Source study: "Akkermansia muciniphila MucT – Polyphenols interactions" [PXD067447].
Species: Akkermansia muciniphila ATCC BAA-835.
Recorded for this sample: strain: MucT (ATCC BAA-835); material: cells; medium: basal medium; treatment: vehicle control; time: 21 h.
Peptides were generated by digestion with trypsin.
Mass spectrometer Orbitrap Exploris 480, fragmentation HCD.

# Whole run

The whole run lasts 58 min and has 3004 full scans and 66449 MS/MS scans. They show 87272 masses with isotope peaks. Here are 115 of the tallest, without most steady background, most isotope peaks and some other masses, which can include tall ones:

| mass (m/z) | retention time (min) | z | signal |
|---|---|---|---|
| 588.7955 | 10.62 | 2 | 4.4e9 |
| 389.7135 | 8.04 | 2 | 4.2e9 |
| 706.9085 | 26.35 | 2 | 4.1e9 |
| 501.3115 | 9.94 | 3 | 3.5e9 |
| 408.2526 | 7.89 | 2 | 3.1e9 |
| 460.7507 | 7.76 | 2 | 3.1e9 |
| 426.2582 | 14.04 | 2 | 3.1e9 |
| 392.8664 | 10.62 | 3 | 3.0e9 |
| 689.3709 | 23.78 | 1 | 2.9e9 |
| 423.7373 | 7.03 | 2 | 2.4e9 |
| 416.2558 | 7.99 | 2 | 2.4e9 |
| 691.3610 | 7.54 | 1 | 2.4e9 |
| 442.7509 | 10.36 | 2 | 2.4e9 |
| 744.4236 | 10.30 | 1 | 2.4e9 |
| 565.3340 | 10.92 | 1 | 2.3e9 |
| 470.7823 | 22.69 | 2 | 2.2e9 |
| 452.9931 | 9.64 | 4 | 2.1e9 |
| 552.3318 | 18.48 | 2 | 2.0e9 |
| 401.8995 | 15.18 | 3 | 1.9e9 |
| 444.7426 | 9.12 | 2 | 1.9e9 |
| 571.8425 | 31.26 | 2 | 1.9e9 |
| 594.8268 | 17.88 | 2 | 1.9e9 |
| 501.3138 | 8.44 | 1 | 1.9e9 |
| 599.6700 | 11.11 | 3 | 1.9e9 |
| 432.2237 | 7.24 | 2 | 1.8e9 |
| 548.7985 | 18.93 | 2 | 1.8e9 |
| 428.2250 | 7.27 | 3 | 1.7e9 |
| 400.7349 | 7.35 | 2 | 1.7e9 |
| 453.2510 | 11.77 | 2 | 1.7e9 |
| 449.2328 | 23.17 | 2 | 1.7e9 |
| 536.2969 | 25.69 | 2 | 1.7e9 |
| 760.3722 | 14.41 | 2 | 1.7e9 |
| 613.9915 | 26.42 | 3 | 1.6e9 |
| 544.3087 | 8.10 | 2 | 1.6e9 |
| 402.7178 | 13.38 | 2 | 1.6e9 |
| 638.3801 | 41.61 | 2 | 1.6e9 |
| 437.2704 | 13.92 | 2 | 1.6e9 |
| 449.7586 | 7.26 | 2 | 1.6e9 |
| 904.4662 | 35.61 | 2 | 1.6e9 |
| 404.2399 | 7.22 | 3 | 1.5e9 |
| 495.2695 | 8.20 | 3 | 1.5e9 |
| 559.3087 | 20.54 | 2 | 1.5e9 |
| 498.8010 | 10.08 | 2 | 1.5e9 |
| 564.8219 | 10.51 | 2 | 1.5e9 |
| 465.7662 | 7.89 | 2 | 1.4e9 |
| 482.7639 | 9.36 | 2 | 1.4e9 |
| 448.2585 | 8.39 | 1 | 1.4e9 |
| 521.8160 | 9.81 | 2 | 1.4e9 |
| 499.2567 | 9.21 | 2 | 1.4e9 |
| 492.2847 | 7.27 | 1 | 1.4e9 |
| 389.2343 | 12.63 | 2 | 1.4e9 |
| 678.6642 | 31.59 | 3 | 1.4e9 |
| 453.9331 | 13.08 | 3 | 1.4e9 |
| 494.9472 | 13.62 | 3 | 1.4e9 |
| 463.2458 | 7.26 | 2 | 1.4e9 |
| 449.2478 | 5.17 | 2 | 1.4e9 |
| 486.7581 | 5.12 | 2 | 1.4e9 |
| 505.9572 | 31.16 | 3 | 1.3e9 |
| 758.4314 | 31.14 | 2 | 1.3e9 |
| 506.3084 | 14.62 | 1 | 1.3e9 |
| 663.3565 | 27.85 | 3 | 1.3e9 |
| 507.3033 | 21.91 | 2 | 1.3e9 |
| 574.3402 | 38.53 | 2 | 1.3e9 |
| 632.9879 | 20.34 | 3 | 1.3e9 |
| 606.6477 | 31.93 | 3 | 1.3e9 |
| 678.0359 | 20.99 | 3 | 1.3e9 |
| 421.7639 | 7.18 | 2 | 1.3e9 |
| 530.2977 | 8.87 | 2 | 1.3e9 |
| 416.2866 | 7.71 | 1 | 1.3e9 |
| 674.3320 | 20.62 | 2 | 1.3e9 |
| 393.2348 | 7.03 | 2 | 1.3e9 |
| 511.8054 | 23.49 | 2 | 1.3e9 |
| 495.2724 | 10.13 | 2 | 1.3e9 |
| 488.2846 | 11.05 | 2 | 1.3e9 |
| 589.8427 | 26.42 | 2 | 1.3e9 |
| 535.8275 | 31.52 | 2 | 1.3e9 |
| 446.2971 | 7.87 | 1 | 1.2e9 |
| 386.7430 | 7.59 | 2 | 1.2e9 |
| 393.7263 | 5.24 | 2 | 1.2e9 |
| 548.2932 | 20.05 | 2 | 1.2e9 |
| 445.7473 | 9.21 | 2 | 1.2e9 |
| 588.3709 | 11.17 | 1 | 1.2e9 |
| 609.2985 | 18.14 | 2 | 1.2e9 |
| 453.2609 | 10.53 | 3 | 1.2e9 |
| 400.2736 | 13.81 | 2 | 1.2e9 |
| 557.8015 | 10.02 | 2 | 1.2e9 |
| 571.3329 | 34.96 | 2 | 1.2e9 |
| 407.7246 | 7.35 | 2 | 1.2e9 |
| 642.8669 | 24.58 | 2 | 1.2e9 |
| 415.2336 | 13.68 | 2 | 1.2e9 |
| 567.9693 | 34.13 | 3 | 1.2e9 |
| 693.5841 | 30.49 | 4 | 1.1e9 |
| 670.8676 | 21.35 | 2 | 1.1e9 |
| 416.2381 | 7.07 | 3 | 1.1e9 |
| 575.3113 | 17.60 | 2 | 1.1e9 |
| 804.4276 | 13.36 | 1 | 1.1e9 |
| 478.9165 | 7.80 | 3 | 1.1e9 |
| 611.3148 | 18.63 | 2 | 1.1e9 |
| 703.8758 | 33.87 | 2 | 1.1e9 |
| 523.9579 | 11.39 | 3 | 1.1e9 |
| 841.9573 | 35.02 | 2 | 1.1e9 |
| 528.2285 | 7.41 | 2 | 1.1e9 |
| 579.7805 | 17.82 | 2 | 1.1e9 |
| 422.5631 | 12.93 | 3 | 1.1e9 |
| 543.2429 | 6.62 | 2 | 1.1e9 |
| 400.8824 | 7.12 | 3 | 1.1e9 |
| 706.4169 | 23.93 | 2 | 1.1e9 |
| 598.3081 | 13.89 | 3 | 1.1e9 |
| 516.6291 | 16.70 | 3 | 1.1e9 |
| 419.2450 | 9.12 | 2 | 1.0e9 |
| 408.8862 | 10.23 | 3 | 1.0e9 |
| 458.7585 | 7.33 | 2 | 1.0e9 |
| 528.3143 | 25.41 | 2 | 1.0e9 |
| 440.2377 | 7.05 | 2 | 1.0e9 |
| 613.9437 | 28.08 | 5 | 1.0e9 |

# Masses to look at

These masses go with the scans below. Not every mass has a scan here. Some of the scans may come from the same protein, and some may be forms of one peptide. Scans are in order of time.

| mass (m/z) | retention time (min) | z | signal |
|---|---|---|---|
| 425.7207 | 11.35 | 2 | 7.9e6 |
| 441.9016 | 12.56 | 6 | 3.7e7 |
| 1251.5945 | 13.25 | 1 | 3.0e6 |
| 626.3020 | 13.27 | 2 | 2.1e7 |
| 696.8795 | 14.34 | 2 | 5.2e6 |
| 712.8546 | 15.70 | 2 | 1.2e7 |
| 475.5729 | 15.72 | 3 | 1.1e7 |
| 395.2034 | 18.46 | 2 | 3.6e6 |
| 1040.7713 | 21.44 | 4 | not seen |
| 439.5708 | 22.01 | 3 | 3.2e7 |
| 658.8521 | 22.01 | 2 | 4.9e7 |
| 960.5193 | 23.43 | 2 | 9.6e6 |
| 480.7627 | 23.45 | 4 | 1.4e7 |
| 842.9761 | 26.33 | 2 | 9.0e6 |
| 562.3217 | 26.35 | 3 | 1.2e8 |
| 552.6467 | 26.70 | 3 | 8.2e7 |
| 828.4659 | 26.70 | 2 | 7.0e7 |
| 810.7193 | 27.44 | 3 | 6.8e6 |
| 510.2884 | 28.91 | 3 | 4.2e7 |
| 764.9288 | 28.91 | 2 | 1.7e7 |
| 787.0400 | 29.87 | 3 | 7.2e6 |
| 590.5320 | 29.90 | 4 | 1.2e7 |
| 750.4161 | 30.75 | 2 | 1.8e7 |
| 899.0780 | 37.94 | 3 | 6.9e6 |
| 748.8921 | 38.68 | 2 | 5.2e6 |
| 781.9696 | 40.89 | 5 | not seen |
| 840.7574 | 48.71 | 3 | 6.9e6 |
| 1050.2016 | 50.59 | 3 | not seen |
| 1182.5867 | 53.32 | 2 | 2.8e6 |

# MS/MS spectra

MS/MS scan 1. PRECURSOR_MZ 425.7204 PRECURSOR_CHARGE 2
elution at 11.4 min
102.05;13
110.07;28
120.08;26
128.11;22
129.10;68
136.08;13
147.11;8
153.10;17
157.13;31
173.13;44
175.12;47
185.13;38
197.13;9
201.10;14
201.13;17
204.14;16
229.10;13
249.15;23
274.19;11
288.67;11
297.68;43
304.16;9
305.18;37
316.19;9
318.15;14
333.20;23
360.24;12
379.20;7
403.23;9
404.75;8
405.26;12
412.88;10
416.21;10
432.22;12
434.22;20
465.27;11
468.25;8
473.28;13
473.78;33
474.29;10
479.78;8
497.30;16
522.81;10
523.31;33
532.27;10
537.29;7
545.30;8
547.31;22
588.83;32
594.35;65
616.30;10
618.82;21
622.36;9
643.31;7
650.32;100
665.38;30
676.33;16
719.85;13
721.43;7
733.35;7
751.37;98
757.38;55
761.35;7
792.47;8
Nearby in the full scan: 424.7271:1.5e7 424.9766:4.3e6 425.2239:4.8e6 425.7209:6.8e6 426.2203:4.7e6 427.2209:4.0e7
Candidate: VTCLETGK (firm, 99%)
Marked peaks: {"102.05": "imm E", "129.10": "y1-18", "147.11": "y1", "173.13": "a2", "201.13": "b2", "204.14": "y2", "305.18": "y3", "318.15": "int(TCL)", "434.22": "y4", "547.31": "y5", "650.32": "y6", "733.35": "y7-18", "751.37": "y7"}

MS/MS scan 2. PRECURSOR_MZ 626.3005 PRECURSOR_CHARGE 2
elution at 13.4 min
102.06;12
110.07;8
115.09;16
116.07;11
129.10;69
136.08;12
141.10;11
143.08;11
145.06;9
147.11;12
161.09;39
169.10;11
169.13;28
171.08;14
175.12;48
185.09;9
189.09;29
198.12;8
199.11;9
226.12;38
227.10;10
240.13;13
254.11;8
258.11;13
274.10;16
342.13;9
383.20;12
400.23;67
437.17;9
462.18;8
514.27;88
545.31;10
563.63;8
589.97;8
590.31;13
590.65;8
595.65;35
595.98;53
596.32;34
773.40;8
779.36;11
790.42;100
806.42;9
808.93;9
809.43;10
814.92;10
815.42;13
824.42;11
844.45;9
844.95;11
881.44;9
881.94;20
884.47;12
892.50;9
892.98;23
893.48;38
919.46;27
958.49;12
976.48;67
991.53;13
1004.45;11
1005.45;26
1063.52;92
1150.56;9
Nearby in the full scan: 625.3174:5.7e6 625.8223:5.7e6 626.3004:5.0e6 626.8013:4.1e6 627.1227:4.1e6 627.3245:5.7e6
Candidate: TSSGEYINPQR (firm, 99%)
Marked peaks: {"102.06": "imm E", "136.08": "imm Y", "145.06": "int(SG)", "161.09": "a2", "171.08": "b2-18", "175.12": "y1", "189.09": "b2", "198.12": "int(PQ-28)", "226.12": "int(PQ)", "258.11": "b3-18", "274.10": "int(SGE)", "383.20": "y3-17", "400.23": "y3", "437.17": "int(SGEY)", "462.18": "b5", "514.27": "y4", "790.42": "y6", "919.46": "y7", "976.48": "y8", "1063.52": "y9", "1150.56": "y10"}

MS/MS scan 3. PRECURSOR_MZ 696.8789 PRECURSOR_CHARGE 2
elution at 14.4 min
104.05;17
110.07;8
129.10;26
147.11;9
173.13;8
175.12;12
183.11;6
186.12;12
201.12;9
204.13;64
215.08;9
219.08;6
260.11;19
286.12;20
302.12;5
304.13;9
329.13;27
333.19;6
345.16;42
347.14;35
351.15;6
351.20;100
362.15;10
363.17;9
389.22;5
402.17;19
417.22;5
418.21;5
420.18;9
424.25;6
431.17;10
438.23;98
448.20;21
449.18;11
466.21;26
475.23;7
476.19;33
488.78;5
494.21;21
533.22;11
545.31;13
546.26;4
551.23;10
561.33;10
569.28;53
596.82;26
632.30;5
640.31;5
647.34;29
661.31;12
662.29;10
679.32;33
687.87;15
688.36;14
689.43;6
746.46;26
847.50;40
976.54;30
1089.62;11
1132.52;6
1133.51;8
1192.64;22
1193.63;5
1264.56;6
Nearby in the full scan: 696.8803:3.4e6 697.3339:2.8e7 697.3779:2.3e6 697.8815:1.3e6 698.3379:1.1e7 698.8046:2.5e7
Against scan 1, the neutral mass is about 542.32 Da heavier. The peaks in common include that scan's b2. Shifted by that mass: scan 1's y1 to 689.43 (y6 here), y2 to 746.46 (y7 here), y3 to 847.50 (y8 here), y4 to 976.54 (y9 here), y5 to 1089.62 (y10 here).
Candidate: VTCLETGKSTVVR (firm, 99%)
Marked peaks: {"173.13": "a2", "175.12": "y1", "183.11": "b2-18", "201.12": "b2", "286.12": "b3-18", "304.13": "b3", "389.22": "a4", "417.22": "b4", "424.25": "y8^2", "488.78": "y9^2", "545.31": "y10^2", "546.26": "b5", "561.33": "y5", "596.82": "y11^2", "647.34": "y12^2", "687.87": "prec-18^2", "688.36": "prec-17^2", "689.43": "y6", "746.46": "y7", "847.50": "y8", "976.54": "y9", "1089.62": "y10", "1192.64": "y11"}

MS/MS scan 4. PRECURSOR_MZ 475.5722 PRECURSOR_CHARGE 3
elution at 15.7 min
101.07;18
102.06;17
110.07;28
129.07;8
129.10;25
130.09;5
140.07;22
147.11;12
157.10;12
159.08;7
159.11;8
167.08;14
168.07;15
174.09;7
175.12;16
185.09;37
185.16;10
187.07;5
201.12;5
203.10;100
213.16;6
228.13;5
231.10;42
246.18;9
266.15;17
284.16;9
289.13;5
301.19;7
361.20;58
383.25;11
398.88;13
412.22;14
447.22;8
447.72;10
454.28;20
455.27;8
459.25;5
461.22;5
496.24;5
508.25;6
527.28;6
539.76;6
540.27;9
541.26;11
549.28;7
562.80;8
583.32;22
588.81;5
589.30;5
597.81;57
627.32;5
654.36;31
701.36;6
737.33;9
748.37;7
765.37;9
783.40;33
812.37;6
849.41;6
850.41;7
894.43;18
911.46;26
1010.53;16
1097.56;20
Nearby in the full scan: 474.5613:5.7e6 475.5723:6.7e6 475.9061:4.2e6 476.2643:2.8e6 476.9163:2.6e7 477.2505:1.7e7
Candidate: TEPSVQEAEAHVK (firm, 99%)
Marked peaks: {"101.07": "imm Q", "102.06": "imm E", "110.07": "imm H", "129.10": "y1-18", "130.09": "y1-17", "147.11": "y1", "157.10": "int(PS-28)", "167.08": "int(PS-18)", "185.09": "int(PS)", "203.10": "a2", "228.13": "int(VQ)", "231.10": "b2", "246.18": "y2", "266.15": "int(PSV-18)", "284.16": "int(PSV)", "398.88": "y11^3", "412.22": "int(PSVQ)", "447.22": "y8-18^2", "447.72": "y8-17^2", "454.28": "y4", "496.24": "b5-18", "541.26": "int(PSVQE)", "549.28": "y10^2", "583.32": "y5", "588.81": "y11-18^2", "589.30": "y11-17^2", "597.81": "y11^2", "654.36": "y6", "783.40": "y7", "894.43": "y8-17", "911.46": "y8", "1010.53": "y9", "1097.56": "y10"}

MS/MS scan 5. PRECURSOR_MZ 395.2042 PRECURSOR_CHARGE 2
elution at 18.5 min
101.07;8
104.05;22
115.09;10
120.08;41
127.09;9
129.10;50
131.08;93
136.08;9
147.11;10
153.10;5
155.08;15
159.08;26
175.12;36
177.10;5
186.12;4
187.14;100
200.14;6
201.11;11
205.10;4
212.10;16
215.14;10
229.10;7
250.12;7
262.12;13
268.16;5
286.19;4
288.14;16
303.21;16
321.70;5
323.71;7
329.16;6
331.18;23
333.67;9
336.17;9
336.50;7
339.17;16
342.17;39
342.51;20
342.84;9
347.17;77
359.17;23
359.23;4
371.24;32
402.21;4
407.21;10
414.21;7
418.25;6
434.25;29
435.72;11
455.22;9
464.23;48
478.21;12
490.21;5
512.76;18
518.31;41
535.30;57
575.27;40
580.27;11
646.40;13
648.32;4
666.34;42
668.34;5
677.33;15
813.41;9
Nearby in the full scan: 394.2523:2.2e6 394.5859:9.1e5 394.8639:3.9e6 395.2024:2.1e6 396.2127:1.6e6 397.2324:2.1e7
Candidate: TLPMPCK (firm, 98%)
Marked peaks: {"104.05": "imm M", "129.10": "y1-18", "147.11": "y1", "187.14": "a2", "215.14": "b2", "250.12": "y2", "288.14": "y5^2", "329.16": "y3-18", "347.17": "y3", "478.21": "y4", "575.27": "y5"}

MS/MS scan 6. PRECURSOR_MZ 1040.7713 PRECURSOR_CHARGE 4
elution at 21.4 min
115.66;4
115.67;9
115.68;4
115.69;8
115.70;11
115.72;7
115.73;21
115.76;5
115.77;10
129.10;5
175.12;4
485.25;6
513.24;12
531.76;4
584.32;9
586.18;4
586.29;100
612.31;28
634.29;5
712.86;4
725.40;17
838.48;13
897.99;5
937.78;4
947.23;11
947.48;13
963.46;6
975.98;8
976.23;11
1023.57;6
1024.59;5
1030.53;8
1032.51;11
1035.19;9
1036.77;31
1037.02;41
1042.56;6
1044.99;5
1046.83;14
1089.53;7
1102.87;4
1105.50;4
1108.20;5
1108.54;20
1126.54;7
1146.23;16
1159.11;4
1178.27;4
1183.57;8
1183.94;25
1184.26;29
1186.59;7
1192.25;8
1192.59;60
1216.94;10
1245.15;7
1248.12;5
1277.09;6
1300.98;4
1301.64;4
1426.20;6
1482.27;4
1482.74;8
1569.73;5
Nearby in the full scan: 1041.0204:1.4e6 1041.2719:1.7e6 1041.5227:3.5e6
Candidate: FLDHVIIGKPTETTNKNYYSYNHPGGDRLKDPGQER (good, 90%)
Marked peaks: {"175.12": "y1", "485.25": "a4", "513.24": "b4", "584.32": "a5", "586.29": "y5", "612.31": "b5", "712.86": "y13^2", "725.40": "b6", "838.48": "b7", "897.99": "b16^2", "963.46": "y17^2", "1044.99": "y18^2", "1108.20": "y29^3", "1126.54": "y19^2", "1183.57": "y20^2", "1192.25": "b31^3"}

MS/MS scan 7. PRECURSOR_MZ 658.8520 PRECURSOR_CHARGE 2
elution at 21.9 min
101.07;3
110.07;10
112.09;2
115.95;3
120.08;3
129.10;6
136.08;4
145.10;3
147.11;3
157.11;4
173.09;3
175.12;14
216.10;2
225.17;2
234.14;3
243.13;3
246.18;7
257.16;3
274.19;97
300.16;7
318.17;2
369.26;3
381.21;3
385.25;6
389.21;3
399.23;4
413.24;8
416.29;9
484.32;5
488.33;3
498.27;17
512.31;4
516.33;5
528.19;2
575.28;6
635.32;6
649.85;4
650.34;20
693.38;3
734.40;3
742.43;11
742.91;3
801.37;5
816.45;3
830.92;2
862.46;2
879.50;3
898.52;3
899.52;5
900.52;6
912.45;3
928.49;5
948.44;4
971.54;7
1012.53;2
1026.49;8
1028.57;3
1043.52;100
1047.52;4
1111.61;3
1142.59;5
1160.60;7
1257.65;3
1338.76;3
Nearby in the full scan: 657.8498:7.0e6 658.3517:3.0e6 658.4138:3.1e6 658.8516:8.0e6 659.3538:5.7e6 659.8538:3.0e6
Candidate: RIVFPEGEDVR (firm, 99%)
Marked peaks: {"112.09": "imm R-17", "120.08": "imm F", "157.11": "y1-18", "175.12": "y1", "257.16": "y2-17", "274.19": "y2", "369.26": "b3", "389.21": "y3", "488.33": "a4", "516.33": "b4", "528.19": "int(PEGED)", "575.28": "y5", "649.85": "prec-18^2", "650.34": "prec-17^2", "742.43": "b6", "801.37": "y7", "928.49": "b8", "948.44": "y8", "1026.49": "b9-17", "1043.52": "b9", "1047.52": "y9", "1142.59": "b10", "1160.60": "y10"}
Probably co-isolated: ILDARENLSVQVHPPER, charge 3, m/z 658.36; its peaks: b4 413.24, y4 498.27, y5 635.32, y6 734.40, b10 1111.61

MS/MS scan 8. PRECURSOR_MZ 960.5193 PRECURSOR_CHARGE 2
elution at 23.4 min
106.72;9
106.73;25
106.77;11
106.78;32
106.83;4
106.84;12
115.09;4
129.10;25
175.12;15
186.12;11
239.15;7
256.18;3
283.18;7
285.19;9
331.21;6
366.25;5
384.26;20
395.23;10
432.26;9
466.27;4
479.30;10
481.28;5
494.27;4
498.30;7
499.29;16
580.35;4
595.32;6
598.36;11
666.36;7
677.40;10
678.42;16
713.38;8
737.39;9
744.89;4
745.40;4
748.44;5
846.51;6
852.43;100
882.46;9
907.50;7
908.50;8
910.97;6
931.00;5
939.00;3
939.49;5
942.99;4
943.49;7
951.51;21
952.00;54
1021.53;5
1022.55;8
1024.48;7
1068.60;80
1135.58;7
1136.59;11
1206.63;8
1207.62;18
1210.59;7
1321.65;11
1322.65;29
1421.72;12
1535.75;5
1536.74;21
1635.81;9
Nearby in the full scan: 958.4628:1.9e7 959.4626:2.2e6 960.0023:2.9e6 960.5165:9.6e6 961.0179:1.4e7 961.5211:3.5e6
Candidate: VRLEVISVGDGPHEVSAR (good, 90%)
Marked peaks: {"175.12": "y1", "239.15": "b2-17", "256.18": "b2", "432.26": "y4", "481.28": "b4-17", "498.30": "b4", "580.35": "b5-17", "744.89": "b14^2", "745.40": "b14^2 M+1", "852.43": "y8", "910.97": "y17^2", "951.51": "prec-18^2", "952.00": "prec-17^2", "1024.48": "y10", "1068.60": "b10", "1210.59": "y12"}
Probably co-isolated: VGKVDVDANNGLAATYGVR, charge 2, m/z 960.01; its peaks: b3 285.19, y3 331.21, b4 384.26, y4 494.27, b5 499.29, y5 595.32, b6 598.36, y6 666.36, b7 713.38, y7 737.39, y9 907.50, y11 1135.58, y13 1321.65, y15 1535.75

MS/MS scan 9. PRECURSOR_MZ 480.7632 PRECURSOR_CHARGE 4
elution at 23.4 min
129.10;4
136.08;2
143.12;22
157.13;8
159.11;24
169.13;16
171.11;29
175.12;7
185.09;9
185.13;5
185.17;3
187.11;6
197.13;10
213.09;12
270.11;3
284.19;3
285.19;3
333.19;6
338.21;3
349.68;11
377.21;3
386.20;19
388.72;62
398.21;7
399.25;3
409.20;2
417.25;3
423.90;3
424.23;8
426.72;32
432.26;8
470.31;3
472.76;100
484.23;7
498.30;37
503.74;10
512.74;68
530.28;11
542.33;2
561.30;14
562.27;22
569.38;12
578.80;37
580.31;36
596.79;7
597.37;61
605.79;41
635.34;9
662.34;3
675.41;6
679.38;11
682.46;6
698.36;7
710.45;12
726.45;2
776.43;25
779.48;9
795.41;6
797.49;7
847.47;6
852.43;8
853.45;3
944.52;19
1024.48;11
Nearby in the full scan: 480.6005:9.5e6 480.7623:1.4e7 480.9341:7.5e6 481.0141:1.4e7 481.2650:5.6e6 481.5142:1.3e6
The same neutral mass as scan 8, in a different charge state and at about the same time. The peaks in common include scan 8's b4, y1, y4, y8 and y10.
Candidate: VRLEVISVGDGPHEVSAR (firm, 99%)
Marked peaks: {"159.11": "int(SV-28)", "175.12": "y1", "187.11": "int(SV)", "270.11": "int(DGP)", "333.19": "y3", "349.68": "y6^2", "398.21": "y7^2", "399.25": "b7^2", "426.72": "y8^2", "432.26": "y4", "470.31": "a4", "484.23": "y9^2", "498.30": "b4", "503.74": "y10-18^2", "512.74": "y10^2", "561.30": "y5", "569.38": "a5", "596.79": "y12-18^2", "597.37": "b5", "605.79": "y12^2", "662.34": "y13^2", "698.36": "y6", "779.48": "b7-18", "795.41": "y7", "797.49": "b7", "852.43": "y8", "1024.48": "y10"}
Probably co-isolated: LAPVYLER, charge 2, m/z 480.78; its peaks: b2 185.13, y3 417.25, y4 580.31, y5 679.38, y6 776.43, y7 847.47

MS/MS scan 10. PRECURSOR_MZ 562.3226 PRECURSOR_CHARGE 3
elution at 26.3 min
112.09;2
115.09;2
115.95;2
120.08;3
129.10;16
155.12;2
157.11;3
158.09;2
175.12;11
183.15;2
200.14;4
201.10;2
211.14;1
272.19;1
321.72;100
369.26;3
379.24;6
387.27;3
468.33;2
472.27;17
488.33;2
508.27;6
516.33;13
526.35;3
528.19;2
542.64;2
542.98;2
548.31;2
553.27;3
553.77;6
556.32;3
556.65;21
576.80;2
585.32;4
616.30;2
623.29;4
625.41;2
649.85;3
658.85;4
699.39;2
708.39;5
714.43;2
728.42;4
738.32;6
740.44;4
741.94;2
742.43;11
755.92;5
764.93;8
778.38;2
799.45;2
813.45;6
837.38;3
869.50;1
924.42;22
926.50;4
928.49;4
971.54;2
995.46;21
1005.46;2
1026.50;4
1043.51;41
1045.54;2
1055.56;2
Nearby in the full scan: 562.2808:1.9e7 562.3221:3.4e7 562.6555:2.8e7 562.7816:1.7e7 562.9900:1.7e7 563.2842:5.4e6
Relative to scan 7, this peptide measures about 368.26 Da heavier. The peaks in common include scan 7's b3, b4, b6, b8, b9 and y1.
Candidate: RIVFPEGEDVRVLR (firm, 99%)
Marked peaks: {"112.09": "imm R-17", "120.08": "imm F", "157.11": "y1-18", "158.09": "y1-17", "175.12": "y1", "272.19": "y4^2", "321.72": "y5^2", "369.26": "b3", "379.24": "y6^2", "387.27": "y3", "468.33": "int(VRVL)", "472.27": "y8^2", "488.33": "a4", "516.33": "b4", "526.35": "y4-17", "528.19": "int(PEGED)", "556.32": "prec-18^3", "556.65": "prec-17^3", "576.80": "y10-17^2", "585.32": "y10^2", "625.41": "y5-17", "649.85": "b11^2", "658.85": "y11^2", "708.39": "y12^2", "740.44": "y6-17", "742.43": "b6", "755.92": "b13^2", "764.93": "y13^2", "799.45": "b7", "926.50": "y8-17", "928.49": "b8", "1026.50": "b9-17", "1043.51": "b9"}
Probably co-isolated: KASVDDWFR, charge 2, m/z 562.28; its peaks: b2 200.14, y3 508.27, y4 623.29, y5 738.32, y6 837.38, y7 924.42, y8 995.46

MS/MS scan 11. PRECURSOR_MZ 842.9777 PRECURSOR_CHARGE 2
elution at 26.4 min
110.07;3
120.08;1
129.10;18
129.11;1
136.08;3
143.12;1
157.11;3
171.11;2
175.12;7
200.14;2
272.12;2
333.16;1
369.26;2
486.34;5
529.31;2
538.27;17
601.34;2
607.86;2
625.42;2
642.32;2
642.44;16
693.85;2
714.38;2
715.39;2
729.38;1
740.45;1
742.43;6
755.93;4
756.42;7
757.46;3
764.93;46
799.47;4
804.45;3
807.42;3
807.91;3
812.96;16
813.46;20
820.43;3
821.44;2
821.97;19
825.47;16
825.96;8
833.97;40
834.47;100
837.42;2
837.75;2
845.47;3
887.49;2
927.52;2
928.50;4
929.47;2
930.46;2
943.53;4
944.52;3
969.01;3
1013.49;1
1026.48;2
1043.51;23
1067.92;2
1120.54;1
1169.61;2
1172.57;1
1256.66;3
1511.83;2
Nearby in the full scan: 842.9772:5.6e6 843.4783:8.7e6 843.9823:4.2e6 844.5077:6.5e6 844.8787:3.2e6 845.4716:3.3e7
The same neutral mass as scan 10, at another charge and at about the same time. Recurring here: scan 10's b3, b6, b8, b9, b13^2, y1 and y13^2.
Candidate: RIVFPEGEDVRVLR (firm, 99%)
Marked peaks: {"120.08": "imm F", "129.11": "a1", "157.11": "y1-18", "175.12": "y1", "369.26": "b3", "625.42": "y5-17", "642.44": "y5", "740.45": "y6-17", "742.43": "b6", "755.93": "b13^2", "756.42": "y13-17^2", "757.46": "y6", "764.93": "y13^2", "833.97": "prec-18^2", "834.47": "prec-17^2", "928.50": "b8", "943.53": "y8", "1026.48": "b9-17", "1043.51": "b9", "1511.83": "y13-17"}

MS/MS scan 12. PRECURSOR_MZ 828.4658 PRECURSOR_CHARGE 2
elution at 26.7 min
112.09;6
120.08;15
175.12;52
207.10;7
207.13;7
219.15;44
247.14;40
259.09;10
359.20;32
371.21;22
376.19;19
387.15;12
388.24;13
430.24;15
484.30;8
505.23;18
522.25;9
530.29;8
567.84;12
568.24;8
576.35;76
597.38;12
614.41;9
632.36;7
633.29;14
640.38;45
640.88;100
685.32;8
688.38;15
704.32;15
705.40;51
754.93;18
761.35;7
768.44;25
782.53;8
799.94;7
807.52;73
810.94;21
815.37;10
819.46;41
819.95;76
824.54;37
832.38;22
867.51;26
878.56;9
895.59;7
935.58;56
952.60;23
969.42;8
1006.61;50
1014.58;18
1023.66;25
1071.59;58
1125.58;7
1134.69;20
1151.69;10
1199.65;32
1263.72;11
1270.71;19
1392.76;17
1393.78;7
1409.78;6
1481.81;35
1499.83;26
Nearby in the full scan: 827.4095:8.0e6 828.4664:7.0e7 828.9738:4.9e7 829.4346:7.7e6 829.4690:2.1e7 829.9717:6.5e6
Candidate: FVEEQAGAPILLGRR (firm, 99%)
Marked peaks: {"112.09": "imm R-17", "120.08": "imm F", "175.12": "y1", "219.15": "a2", "247.14": "b2", "259.09": "int(EE)", "371.21": "y3-17", "376.19": "b3", "388.24": "y3", "484.30": "y4-17", "505.23": "b4", "567.84": "y11-17^2", "576.35": "y11^2", "597.38": "y5-17", "614.41": "y5", "632.36": "y12-17^2", "633.29": "b5", "640.88": "y12^2", "704.32": "b6", "705.40": "y13^2", "754.93": "y14^2", "761.35": "b7", "807.52": "y7-17", "819.46": "prec-18^2", "819.95": "prec-17^2", "824.54": "y7", "832.38": "b8", "878.56": "y8-17", "895.59": "y8", "935.58": "y9-17", "952.60": "y9", "1006.61": "y10-17", "1134.69": "y11-17", "1151.69": "y11", "1263.72": "y12-17", "1392.76": "y13-17", "1409.78": "y13", "1481.81": "b14"}
Probably co-isolated: VGETAQGFVQPLAPSR, charge 2, m/z 828.94; its peaks: y3 359.20, y4 430.24, y6 640.38, y10 1071.59, y11 1199.65

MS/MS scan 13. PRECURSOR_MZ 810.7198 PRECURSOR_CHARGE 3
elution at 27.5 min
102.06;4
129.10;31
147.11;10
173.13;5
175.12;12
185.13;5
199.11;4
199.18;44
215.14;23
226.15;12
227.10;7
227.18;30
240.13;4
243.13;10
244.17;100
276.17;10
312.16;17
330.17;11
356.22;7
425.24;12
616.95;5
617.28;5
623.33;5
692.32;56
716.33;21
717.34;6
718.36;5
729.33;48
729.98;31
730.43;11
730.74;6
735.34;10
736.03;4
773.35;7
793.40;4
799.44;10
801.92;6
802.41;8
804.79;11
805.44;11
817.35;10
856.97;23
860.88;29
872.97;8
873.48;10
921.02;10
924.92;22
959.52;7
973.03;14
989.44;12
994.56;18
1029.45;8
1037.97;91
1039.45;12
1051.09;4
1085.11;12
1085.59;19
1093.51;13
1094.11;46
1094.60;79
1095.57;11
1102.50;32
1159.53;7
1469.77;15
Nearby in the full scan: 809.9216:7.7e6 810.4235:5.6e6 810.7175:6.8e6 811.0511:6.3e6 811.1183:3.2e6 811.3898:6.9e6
Candidate: IIEPEKSSDLQMFC[Propionamide]DRYER (fair, 65%)
Marked peaks: {"102.06": "imm E", "175.12": "y1", "199.18": "a2", "227.18": "b2", "356.22": "b3", "623.33": "y4", "692.32": "y16^3", "716.33": "y10^2", "817.35": "y12^2", "860.88": "y13^2", "924.92": "y14^2", "989.44": "y15^2", "1029.45": "y16-17^2", "1037.97": "y16^2", "1095.57": "b10-17", "1102.50": "y17^2"}

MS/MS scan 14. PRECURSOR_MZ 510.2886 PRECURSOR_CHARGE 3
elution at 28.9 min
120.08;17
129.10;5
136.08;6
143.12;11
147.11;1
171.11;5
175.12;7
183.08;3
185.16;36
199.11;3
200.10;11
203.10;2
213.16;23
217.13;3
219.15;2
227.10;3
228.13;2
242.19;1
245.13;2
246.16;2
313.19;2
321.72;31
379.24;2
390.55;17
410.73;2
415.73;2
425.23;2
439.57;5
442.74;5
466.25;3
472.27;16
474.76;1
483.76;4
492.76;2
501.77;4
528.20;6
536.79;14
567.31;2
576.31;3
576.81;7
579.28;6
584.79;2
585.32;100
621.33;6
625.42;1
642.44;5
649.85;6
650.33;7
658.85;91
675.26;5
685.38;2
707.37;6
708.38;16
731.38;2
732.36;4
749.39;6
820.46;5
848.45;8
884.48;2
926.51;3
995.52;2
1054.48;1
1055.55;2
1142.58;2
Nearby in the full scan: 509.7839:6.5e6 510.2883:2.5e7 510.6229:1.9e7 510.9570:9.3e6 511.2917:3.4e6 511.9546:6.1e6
Relative to scan 11, the neutral mass is about 156.10 Da lighter. The peaks in common include scan 11's y1 and y5. Shifted by that mass: that scan's b3 to 213.16 (b2 here).
Candidate: IVFPEGEDVRVLR (firm, 99%)
Marked peaks: {"120.08": "imm F", "175.12": "y1", "185.16": "a2", "199.11": "int(PE-28)", "213.16": "b2", "217.13": "int(FP-28)", "227.10": "int(PE)", "245.13": "int(FP)", "321.72": "y5^2", "379.24": "y6^2", "390.55": "y10^3", "439.57": "y11^3", "472.27": "y8^2", "528.20": "int(PEGED)", "536.79": "y9^2", "576.31": "y10-18^2", "576.81": "y10-17^2", "585.32": "y10^2", "621.33": "b11^2", "625.42": "y5-17", "642.44": "y5", "649.85": "y11-18^2", "650.33": "y11-17^2", "658.85": "y11^2", "708.38": "y12^2", "926.51": "y8-17", "1055.55": "y9-17", "1142.58": "b10"}

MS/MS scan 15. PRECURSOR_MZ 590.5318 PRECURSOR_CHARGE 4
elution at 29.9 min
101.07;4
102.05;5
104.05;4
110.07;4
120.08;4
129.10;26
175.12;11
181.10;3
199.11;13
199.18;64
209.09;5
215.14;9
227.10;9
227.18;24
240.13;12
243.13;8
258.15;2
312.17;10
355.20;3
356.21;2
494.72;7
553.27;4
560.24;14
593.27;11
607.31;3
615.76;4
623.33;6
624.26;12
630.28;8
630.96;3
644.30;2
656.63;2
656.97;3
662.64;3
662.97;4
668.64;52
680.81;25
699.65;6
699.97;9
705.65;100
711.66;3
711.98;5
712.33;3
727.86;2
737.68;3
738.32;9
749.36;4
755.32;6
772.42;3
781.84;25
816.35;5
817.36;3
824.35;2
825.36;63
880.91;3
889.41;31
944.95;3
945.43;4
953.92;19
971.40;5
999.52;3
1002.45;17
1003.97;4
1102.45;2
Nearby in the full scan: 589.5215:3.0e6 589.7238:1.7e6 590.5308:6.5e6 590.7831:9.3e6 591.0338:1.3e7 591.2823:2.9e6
Candidate: IIEPEKSSDLQMFCDRYER (firm, 99%)
Marked peaks: {"101.07": "imm Q", "102.05": "imm E", "104.05": "imm M", "120.08": "imm F", "175.12": "y1", "199.11": "int(EP-28)", "199.18": "a2", "209.09": "int(EP-18)", "215.14": "int(IE-28)", "227.10": "int(EP)", "227.18": "b2", "243.13": "int(IE)", "312.17": "y4^2", "355.20": "int(PEK)", "356.21": "b3", "494.72": "y7^2", "560.24": "y8^2", "593.27": "y14^3", "623.33": "y4", "624.26": "y9^2", "668.64": "y16^3", "680.81": "y10^2", "738.32": "y11^2", "781.84": "y12^2", "816.35": "y13-18^2", "825.36": "y13^2", "889.41": "y14^2", "953.92": "y15^2", "971.40": "y7-17", "1002.45": "y16^2", "1102.45": "y8-17"}

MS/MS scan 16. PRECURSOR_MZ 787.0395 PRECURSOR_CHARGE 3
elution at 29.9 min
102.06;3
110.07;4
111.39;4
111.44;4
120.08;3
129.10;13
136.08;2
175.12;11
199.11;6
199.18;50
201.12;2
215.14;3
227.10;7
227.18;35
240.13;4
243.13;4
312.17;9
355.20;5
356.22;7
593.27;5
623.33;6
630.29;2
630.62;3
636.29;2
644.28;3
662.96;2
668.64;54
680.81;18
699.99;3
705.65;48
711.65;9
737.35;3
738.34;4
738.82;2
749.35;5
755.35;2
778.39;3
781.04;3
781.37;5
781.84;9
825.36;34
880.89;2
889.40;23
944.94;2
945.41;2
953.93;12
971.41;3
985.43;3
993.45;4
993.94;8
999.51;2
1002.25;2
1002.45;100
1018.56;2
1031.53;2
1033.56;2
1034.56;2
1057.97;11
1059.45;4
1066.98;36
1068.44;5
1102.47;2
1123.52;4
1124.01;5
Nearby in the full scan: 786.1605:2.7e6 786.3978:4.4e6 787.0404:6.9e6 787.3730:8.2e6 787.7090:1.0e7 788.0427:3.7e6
The same neutral mass as scan 15, in a different charge state and at about the same time. Recurring here: that scan's y4^2, y10^2, y12^2, y13^2, y14^2, y15^2, y16^2 and y16^3.
Candidate: IIEPEKSSDLQMFCDRYER (firm, 99%)
Marked peaks: {"102.06": "imm E", "120.08": "imm F", "136.08": "imm Y", "175.12": "y1", "199.11": "int(EP-28)", "199.18": "a2", "215.14": "int(IE-28)", "227.10": "int(EP)", "227.18": "b2", "243.13": "int(IE)", "312.17": "y4^2", "355.20": "int(PEK)", "356.22": "b3", "623.33": "y4", "668.64": "y16^3", "680.81": "y10^2", "711.65": "y17^3", "749.35": "y18^3", "781.04": "prec-18^3", "781.37": "prec-17^3", "781.84": "y12^2", "825.36": "y13^2", "880.89": "y14-17^2", "889.40": "y14^2", "945.41": "y15-17^2", "953.93": "y15^2", "971.41": "y7-17", "993.45": "y16-18^2", "993.94": "y16-17^2", "999.51": "b9", "1002.45": "y16^2", "1057.97": "y17-18^2", "1066.98": "y17^2", "1123.52": "y18^2"}

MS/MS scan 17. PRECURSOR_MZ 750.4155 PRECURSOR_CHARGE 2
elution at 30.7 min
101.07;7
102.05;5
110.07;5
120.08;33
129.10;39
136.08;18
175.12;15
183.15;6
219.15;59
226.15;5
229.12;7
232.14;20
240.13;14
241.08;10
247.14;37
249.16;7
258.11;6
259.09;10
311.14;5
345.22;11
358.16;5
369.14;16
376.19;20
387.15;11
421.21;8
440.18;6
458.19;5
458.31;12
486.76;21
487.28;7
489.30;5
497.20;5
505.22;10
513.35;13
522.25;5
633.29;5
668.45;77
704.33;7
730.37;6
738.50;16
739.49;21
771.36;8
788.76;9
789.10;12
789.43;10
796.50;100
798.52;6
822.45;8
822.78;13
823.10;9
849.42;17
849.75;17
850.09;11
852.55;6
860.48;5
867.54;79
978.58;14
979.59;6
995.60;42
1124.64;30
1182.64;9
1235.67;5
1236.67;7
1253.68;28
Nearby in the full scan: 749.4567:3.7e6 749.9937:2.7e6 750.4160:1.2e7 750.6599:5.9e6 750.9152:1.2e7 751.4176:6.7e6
Against scan 12, this peptide measures about 156.10 Da lighter. Shared peaks include scan 12's b2, b3, b5, b6 and y1. Shifted by that mass: scan 12's y3 to 232.14 (y2 here), y5 to 458.31 (y4 here), y7 to 668.45 (y6 here), y8 to 739.49 (y7 here), y9 to 796.50 (y8 here).
Candidate: FVEEQAGAPILLGR (firm, 99%)
Marked peaks: {"101.07": "imm Q", "102.05": "imm E", "120.08": "imm F", "175.12": "y1", "219.15": "a2", "229.12": "int(VE)", "232.14": "y2", "241.08": "int(EE-18)", "247.14": "b2", "258.11": "int(EQ)", "259.09": "int(EE)", "345.22": "y3", "358.16": "int(VEE)", "369.14": "int(EEQ-18)", "376.19": "b3", "387.15": "int(EEQ)", "458.19": "int(EEQA)", "458.31": "y4", "633.29": "b5", "668.45": "y6", "704.33": "b6", "739.49": "y7", "796.50": "y8", "867.54": "y9", "978.58": "y10-17", "995.60": "y10", "1124.64": "y11", "1235.67": "y12-18", "1236.67": "y12-17", "1253.68": "y12"}

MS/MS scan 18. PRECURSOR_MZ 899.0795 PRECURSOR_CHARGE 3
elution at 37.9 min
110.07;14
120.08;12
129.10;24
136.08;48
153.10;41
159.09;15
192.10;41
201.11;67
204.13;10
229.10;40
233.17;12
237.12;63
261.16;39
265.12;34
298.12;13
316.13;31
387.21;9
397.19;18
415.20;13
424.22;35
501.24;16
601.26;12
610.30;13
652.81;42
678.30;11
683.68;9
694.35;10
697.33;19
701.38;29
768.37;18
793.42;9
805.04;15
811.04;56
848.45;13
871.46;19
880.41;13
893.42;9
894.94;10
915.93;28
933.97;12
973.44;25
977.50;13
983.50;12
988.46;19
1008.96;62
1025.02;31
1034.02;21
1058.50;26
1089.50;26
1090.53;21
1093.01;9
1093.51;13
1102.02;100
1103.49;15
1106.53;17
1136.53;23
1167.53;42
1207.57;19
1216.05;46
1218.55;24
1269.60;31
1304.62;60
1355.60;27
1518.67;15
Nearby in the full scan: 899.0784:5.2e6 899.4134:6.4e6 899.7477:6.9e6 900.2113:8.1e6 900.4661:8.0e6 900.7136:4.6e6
Candidate: YTPMSVADALQYHETGYASWYGGK (firm, 99%)
Marked peaks: {"110.07": "imm H", "129.10": "y1-18", "136.08": "imm Y", "159.09": "imm W", "201.11": "int(PM-28)", "204.13": "y2", "229.10": "int(PM)", "237.12": "a2", "261.16": "y3", "265.12": "b2", "298.12": "int(PMS-18)", "316.13": "int(PMS)", "415.20": "int(PMSV)", "424.22": "y4", "601.26": "y11-17^2", "610.30": "y5", "678.30": "y12^2", "697.33": "y6", "768.37": "y7", "811.04": "y22^3", "880.41": "y15^2", "915.93": "y16^2", "973.44": "y17^2", "988.46": "y9", "1008.96": "y18^2", "1058.50": "y19^2", "1089.50": "y10", "1093.01": "y20-18^2", "1093.51": "y20-17^2", "1102.02": "y20^2", "1167.53": "y21^2", "1216.05": "y22^2", "1218.55": "y11", "1355.60": "y12", "1518.67": "y13"}

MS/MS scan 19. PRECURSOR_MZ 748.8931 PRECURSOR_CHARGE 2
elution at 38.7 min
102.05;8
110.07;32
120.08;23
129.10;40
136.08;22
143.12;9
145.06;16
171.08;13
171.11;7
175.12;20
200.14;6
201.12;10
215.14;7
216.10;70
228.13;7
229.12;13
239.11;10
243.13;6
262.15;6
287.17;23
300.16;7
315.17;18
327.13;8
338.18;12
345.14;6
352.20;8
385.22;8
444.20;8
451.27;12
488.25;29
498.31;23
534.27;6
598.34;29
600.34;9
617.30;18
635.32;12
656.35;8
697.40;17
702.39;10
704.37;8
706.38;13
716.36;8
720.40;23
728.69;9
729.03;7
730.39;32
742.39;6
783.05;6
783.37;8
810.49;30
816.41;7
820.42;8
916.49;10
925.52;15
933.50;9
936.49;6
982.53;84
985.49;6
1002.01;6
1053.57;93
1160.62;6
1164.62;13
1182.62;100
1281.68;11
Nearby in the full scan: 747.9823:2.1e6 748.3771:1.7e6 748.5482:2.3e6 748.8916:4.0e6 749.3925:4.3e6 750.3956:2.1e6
Candidate: SGAVEAGDLVFLYR (firm, 99%)
Marked peaks: {"102.05": "imm E", "120.08": "imm F", "136.08": "imm Y", "143.12": "int(AV-28)", "145.06": "b2", "171.11": "int(AV)", "175.12": "y1", "201.12": "int(VE-28)", "216.10": "b3", "228.13": "int(GAV)", "229.12": "int(VE)", "287.17": "a4", "300.16": "int(AVE)", "315.17": "b4", "338.18": "y2", "444.20": "b5", "451.27": "y3", "598.34": "y4", "697.40": "y5", "810.49": "y6", "925.52": "y7", "982.53": "y8", "1053.57": "y9", "1164.62": "y10-18", "1182.62": "y10", "1281.68": "y11"}

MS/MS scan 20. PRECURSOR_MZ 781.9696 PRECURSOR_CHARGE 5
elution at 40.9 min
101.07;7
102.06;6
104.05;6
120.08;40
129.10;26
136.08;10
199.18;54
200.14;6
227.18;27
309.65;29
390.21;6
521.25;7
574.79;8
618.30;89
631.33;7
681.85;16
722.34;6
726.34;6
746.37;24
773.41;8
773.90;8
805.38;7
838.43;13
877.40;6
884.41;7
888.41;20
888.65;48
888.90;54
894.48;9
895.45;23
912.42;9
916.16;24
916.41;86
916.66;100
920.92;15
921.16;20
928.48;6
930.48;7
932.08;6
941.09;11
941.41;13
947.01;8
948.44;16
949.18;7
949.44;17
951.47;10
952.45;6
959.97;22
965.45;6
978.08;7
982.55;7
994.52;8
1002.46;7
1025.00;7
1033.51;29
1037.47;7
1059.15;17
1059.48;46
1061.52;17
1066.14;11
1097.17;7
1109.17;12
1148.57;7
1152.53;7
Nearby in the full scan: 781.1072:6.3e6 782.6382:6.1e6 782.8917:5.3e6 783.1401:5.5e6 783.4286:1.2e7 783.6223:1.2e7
Candidate: IIEPEKSSDLQMFCDRYERAEQMFGNGLPMNTR (tentative, 60%)
Marked peaks: {"101.07": "imm Q", "102.06": "imm E", "104.05": "imm M", "120.08": "imm F", "136.08": "imm Y", "199.18": "a2", "227.18": "b2", "309.65": "y5^2", "390.21": "y3", "521.25": "y4", "618.30": "y5", "932.08": "y23^3", "1059.15": "b27^3", "1059.48": "b27^3 M+1", "1066.14": "y27^3"}
Probably co-isolated: AKYAGEEQALFENLAETLGYHANKTAMR, charge 4, m/z 782.39; its peaks: b2 200.14, b8 877.40, y8 928.48, b9 948.44, b10 1061.52, y10 1148.57

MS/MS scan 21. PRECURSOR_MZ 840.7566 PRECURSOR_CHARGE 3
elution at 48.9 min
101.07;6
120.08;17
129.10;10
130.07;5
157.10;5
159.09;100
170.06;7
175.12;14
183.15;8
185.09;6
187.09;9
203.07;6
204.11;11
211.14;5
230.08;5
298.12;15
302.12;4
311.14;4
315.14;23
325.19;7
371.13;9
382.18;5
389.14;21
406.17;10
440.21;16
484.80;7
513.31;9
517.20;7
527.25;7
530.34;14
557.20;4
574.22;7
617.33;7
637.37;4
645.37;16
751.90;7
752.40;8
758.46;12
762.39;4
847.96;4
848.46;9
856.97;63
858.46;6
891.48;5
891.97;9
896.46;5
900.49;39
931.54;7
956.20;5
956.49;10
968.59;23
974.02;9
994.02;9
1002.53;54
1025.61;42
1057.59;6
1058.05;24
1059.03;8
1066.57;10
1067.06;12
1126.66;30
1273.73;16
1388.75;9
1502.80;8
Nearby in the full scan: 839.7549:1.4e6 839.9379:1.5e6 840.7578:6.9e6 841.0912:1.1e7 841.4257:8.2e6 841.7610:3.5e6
Candidate: SDWQGFSPLNDFTGPLLDNLKR (firm, 99%)
Marked peaks: {"101.07": "imm Q", "120.08": "imm F", "157.10": "int(SP-28)", "159.09": "imm W", "175.12": "y1", "183.15": "int(PL-28)", "185.09": "int(SP)", "203.07": "b2", "211.14": "int(PL)", "230.08": "int(ND)", "302.12": "int(DW)", "315.14": "int(WQ)", "325.19": "int(PLN)", "371.13": "b3-18", "389.14": "b3", "440.21": "int(PLND)", "484.80": "y8^2", "513.31": "y9^2", "517.20": "b4", "530.34": "y4", "557.20": "b5-17", "574.22": "b5", "637.37": "y11^2", "645.37": "y5", "751.90": "y13^2", "752.40": "y13^2 M+1", "758.46": "y6", "847.96": "y15-18^2", "848.46": "y15-17^2", "856.97": "y15^2", "891.48": "y16-18^2", "891.97": "y16-17^2", "900.49": "y16^2", "968.59": "y8", "974.02": "y17^2", "994.02": "y18-17^2", "1002.53": "y18^2", "1025.61": "y9", "1058.05": "y19-17^2", "1066.57": "y19^2", "1126.66": "y10", "1273.73": "y11", "1388.75": "y12", "1502.80": "y13"}

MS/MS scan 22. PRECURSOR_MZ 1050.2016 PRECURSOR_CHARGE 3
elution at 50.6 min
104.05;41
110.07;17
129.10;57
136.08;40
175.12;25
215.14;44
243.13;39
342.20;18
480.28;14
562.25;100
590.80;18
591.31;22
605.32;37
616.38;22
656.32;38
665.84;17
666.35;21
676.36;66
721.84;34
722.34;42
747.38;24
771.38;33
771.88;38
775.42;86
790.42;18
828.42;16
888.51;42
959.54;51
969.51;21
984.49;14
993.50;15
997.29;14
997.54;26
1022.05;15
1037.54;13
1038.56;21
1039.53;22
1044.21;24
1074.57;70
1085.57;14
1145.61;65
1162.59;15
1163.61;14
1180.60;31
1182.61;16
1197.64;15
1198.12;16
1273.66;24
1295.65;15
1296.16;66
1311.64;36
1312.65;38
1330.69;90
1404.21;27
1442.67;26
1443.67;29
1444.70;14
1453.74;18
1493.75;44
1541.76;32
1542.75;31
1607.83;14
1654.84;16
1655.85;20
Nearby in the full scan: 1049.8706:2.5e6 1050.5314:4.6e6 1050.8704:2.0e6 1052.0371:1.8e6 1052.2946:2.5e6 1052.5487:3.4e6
Candidate: EIVSEPVHFAAMMVLYGQADAIVAGNMKR at M+1 (firm, 99%)
Marked peaks: {"104.05": "imm M", "110.07": "imm H", "136.08": "imm Y", "175.12": "y1", "215.14": "a2", "243.13": "b2", "342.20": "b3", "480.28": "y9^2", "590.80": "b11^2", "591.31": "b11^2 M+1", "605.32": "y5", "656.32": "b12^2", "665.84": "y13^2", "666.35": "y13^2 M+1", "676.36": "y6", "721.84": "b13^2", "722.34": "b13^2 M+1", "747.38": "y14^2", "771.38": "b14^2", "771.88": "b14^2 M+1", "775.42": "y7", "888.51": "y8", "959.54": "y9", "984.49": "y18^2", "1074.57": "y10", "1145.61": "y11", "1162.59": "b11-18", "1180.60": "b11", "1273.66": "y12", "1295.65": "y24^2", "1296.16": "y24^2 M+1", "1311.64": "b12", "1312.65": "b12 M+1", "1330.69": "y13", "1442.67": "b13", "1443.67": "b13 M+1", "1444.70": "y27-17^2", "1493.75": "y14", "1541.76": "b14", "1654.84": "b15", "1655.85": "b15 M+1"}

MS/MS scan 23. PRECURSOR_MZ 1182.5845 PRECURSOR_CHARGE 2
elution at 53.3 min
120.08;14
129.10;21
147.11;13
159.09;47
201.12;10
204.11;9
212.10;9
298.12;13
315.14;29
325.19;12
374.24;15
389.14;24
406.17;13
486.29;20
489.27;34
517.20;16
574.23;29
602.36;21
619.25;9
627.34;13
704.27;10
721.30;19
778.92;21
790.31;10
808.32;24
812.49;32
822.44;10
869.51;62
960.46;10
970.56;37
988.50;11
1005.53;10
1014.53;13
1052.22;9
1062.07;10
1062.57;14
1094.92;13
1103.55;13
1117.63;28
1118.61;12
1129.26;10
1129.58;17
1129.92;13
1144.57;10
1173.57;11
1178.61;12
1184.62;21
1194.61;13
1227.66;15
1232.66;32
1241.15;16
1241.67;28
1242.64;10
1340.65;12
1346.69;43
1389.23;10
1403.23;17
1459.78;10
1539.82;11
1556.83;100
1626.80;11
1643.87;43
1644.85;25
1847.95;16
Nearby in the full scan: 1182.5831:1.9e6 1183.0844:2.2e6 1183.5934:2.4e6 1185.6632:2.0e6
Against scan 21, the neutral mass is about 156.09 Da lighter. Recurring here: scan 21's b3, b4 and b5. Shifted by that mass: scan 21's y4 to 374.24 (y3 here), y5 to 489.27 (y4 here), y6 to 602.36 (y5 here), y8 to 812.49 (y7 here), y9 to 869.51 (y8 here).
Candidate: SDWQGFSPLNDFTGPLLDNLK (firm, 99%)
Marked peaks: {"120.08": "imm F", "129.10": "y1-18", "147.11": "y1", "159.09": "imm W", "315.14": "int(WQ)", "325.19": "int(PLN)", "374.24": "y3", "389.14": "b3", "489.27": "y4", "517.20": "b4", "574.23": "b5", "602.36": "y5", "704.27": "b6-17", "721.30": "b6", "778.92": "y14^2", "790.31": "b7-18", "808.32": "b7", "812.49": "y7", "822.44": "y15^2", "869.51": "y8", "970.56": "y9", "988.50": "y18^2", "1117.63": "y10", "1173.57": "prec-18^2", "1232.66": "y11", "1346.69": "y12", "1459.78": "y13", "1539.82": "y14-17", "1556.83": "y14", "1643.87": "y15", "1847.95": "y17"}

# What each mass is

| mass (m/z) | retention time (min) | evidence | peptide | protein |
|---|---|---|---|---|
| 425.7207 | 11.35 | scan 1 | VTCLETGK | rlpA |
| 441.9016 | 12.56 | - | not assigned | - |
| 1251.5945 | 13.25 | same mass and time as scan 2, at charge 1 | TSSGEYINPQR | rlpA |
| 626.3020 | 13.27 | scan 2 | TSSGEYINPQR | rlpA |
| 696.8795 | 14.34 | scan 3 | VTCLETGKSTVVR | rlpA |
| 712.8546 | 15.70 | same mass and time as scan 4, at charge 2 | TEPSVQEAEAHVK | rlpA |
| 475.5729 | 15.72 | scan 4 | TEPSVQEAEAHVK | rlpA |
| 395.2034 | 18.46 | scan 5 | TLPMPCK | rlpA |
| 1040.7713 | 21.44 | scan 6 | FLDHVIIGKPTETTNKNYYSYNHPGGDRLKDPGQER | DNA repair protein RadC (B2URH1) |
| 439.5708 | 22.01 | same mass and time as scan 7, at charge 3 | RIVFPEGEDVR | Phosphate acetyltransferase (B2UKX7) |
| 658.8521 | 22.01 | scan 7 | RIVFPEGEDVR | Phosphate acetyltransferase (B2UKX7) |
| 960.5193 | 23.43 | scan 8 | VRLEVISVGDGPHEVSAR | rlpA |
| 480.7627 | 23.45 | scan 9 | VRLEVISVGDGPHEVSAR | rlpA |
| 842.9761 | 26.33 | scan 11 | RIVFPEGEDVRVLR | Phosphate acetyltransferase (B2UKX7) |
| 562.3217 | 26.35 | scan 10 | RIVFPEGEDVRVLR | Phosphate acetyltransferase (B2UKX7) |
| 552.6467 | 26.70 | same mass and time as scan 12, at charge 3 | FVEEQAGAPILLGRR | Phosphate acetyltransferase (B2UKX7) |
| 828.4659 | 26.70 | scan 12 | FVEEQAGAPILLGRR | Phosphate acetyltransferase (B2UKX7) |
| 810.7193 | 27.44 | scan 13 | IIEPEKSSDLQMFC[Propionamide]DRYER (uncertain) | Phosphate acetyltransferase (B2UKX7), if the peptide is right |
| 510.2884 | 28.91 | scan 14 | IVFPEGEDVRVLR | Phosphate acetyltransferase (B2UKX7) |
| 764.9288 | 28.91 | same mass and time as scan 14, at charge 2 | IVFPEGEDVRVLR | Phosphate acetyltransferase (B2UKX7) |
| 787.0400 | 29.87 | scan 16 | IIEPEKSSDLQMFCDRYER | Phosphate acetyltransferase (B2UKX7) |
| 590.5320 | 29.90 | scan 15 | IIEPEKSSDLQMFCDRYER | Phosphate acetyltransferase (B2UKX7) |
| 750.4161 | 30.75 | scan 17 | FVEEQAGAPILLGR | Phosphate acetyltransferase (B2UKX7) |
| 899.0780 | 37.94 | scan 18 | YTPMSVADALQYHETGYASWYGGK | rlpA |
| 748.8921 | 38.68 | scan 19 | SGAVEAGDLVFLYR | Uncharacterized protein (B2UPB3) |
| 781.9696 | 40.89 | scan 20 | IIEPEKSSDLQMFCDRYERAEQMFGNGLPMNTR (uncertain) | Phosphate acetyltransferase (B2UKX7), if the peptide is right |
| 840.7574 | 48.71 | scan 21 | SDWQGFSPLNDFTGPLLDNLKR | Phosphate acetyltransferase (B2UKX7) |
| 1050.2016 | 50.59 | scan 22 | EIVSEPVHFAAMMVLYGQADAIVAGNMKR at M+1 | Phosphate acetyltransferase (B2UKX7) |
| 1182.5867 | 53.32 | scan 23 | SDWQGFSPLNDFTGPLLDNLK | Phosphate acetyltransferase (B2UKX7) |

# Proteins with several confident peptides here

- Scans 1, 2, 3, 4, 5, 8, 9 and 18: 7 peptides of Probable endolytic peptidoglycan transglycosylase RlpA (rlpA, B2UQM0). These scans cover residues 32-44, 55-78, 84-94, 102-108, 111-123 and 156-173 of its 173 residues.
- Scans 7, 10, 11, 12, 14, 15, 16, 17, 21, 22 and 23: 9 peptides of Phosphate acetyltransferase (Amuc_1428, B2UKX7). These scans cover residues 2-23, 27-40, 45-59, 78-96 and 111-139 of its 363 residues. Scans 13 and 20 may belong here too.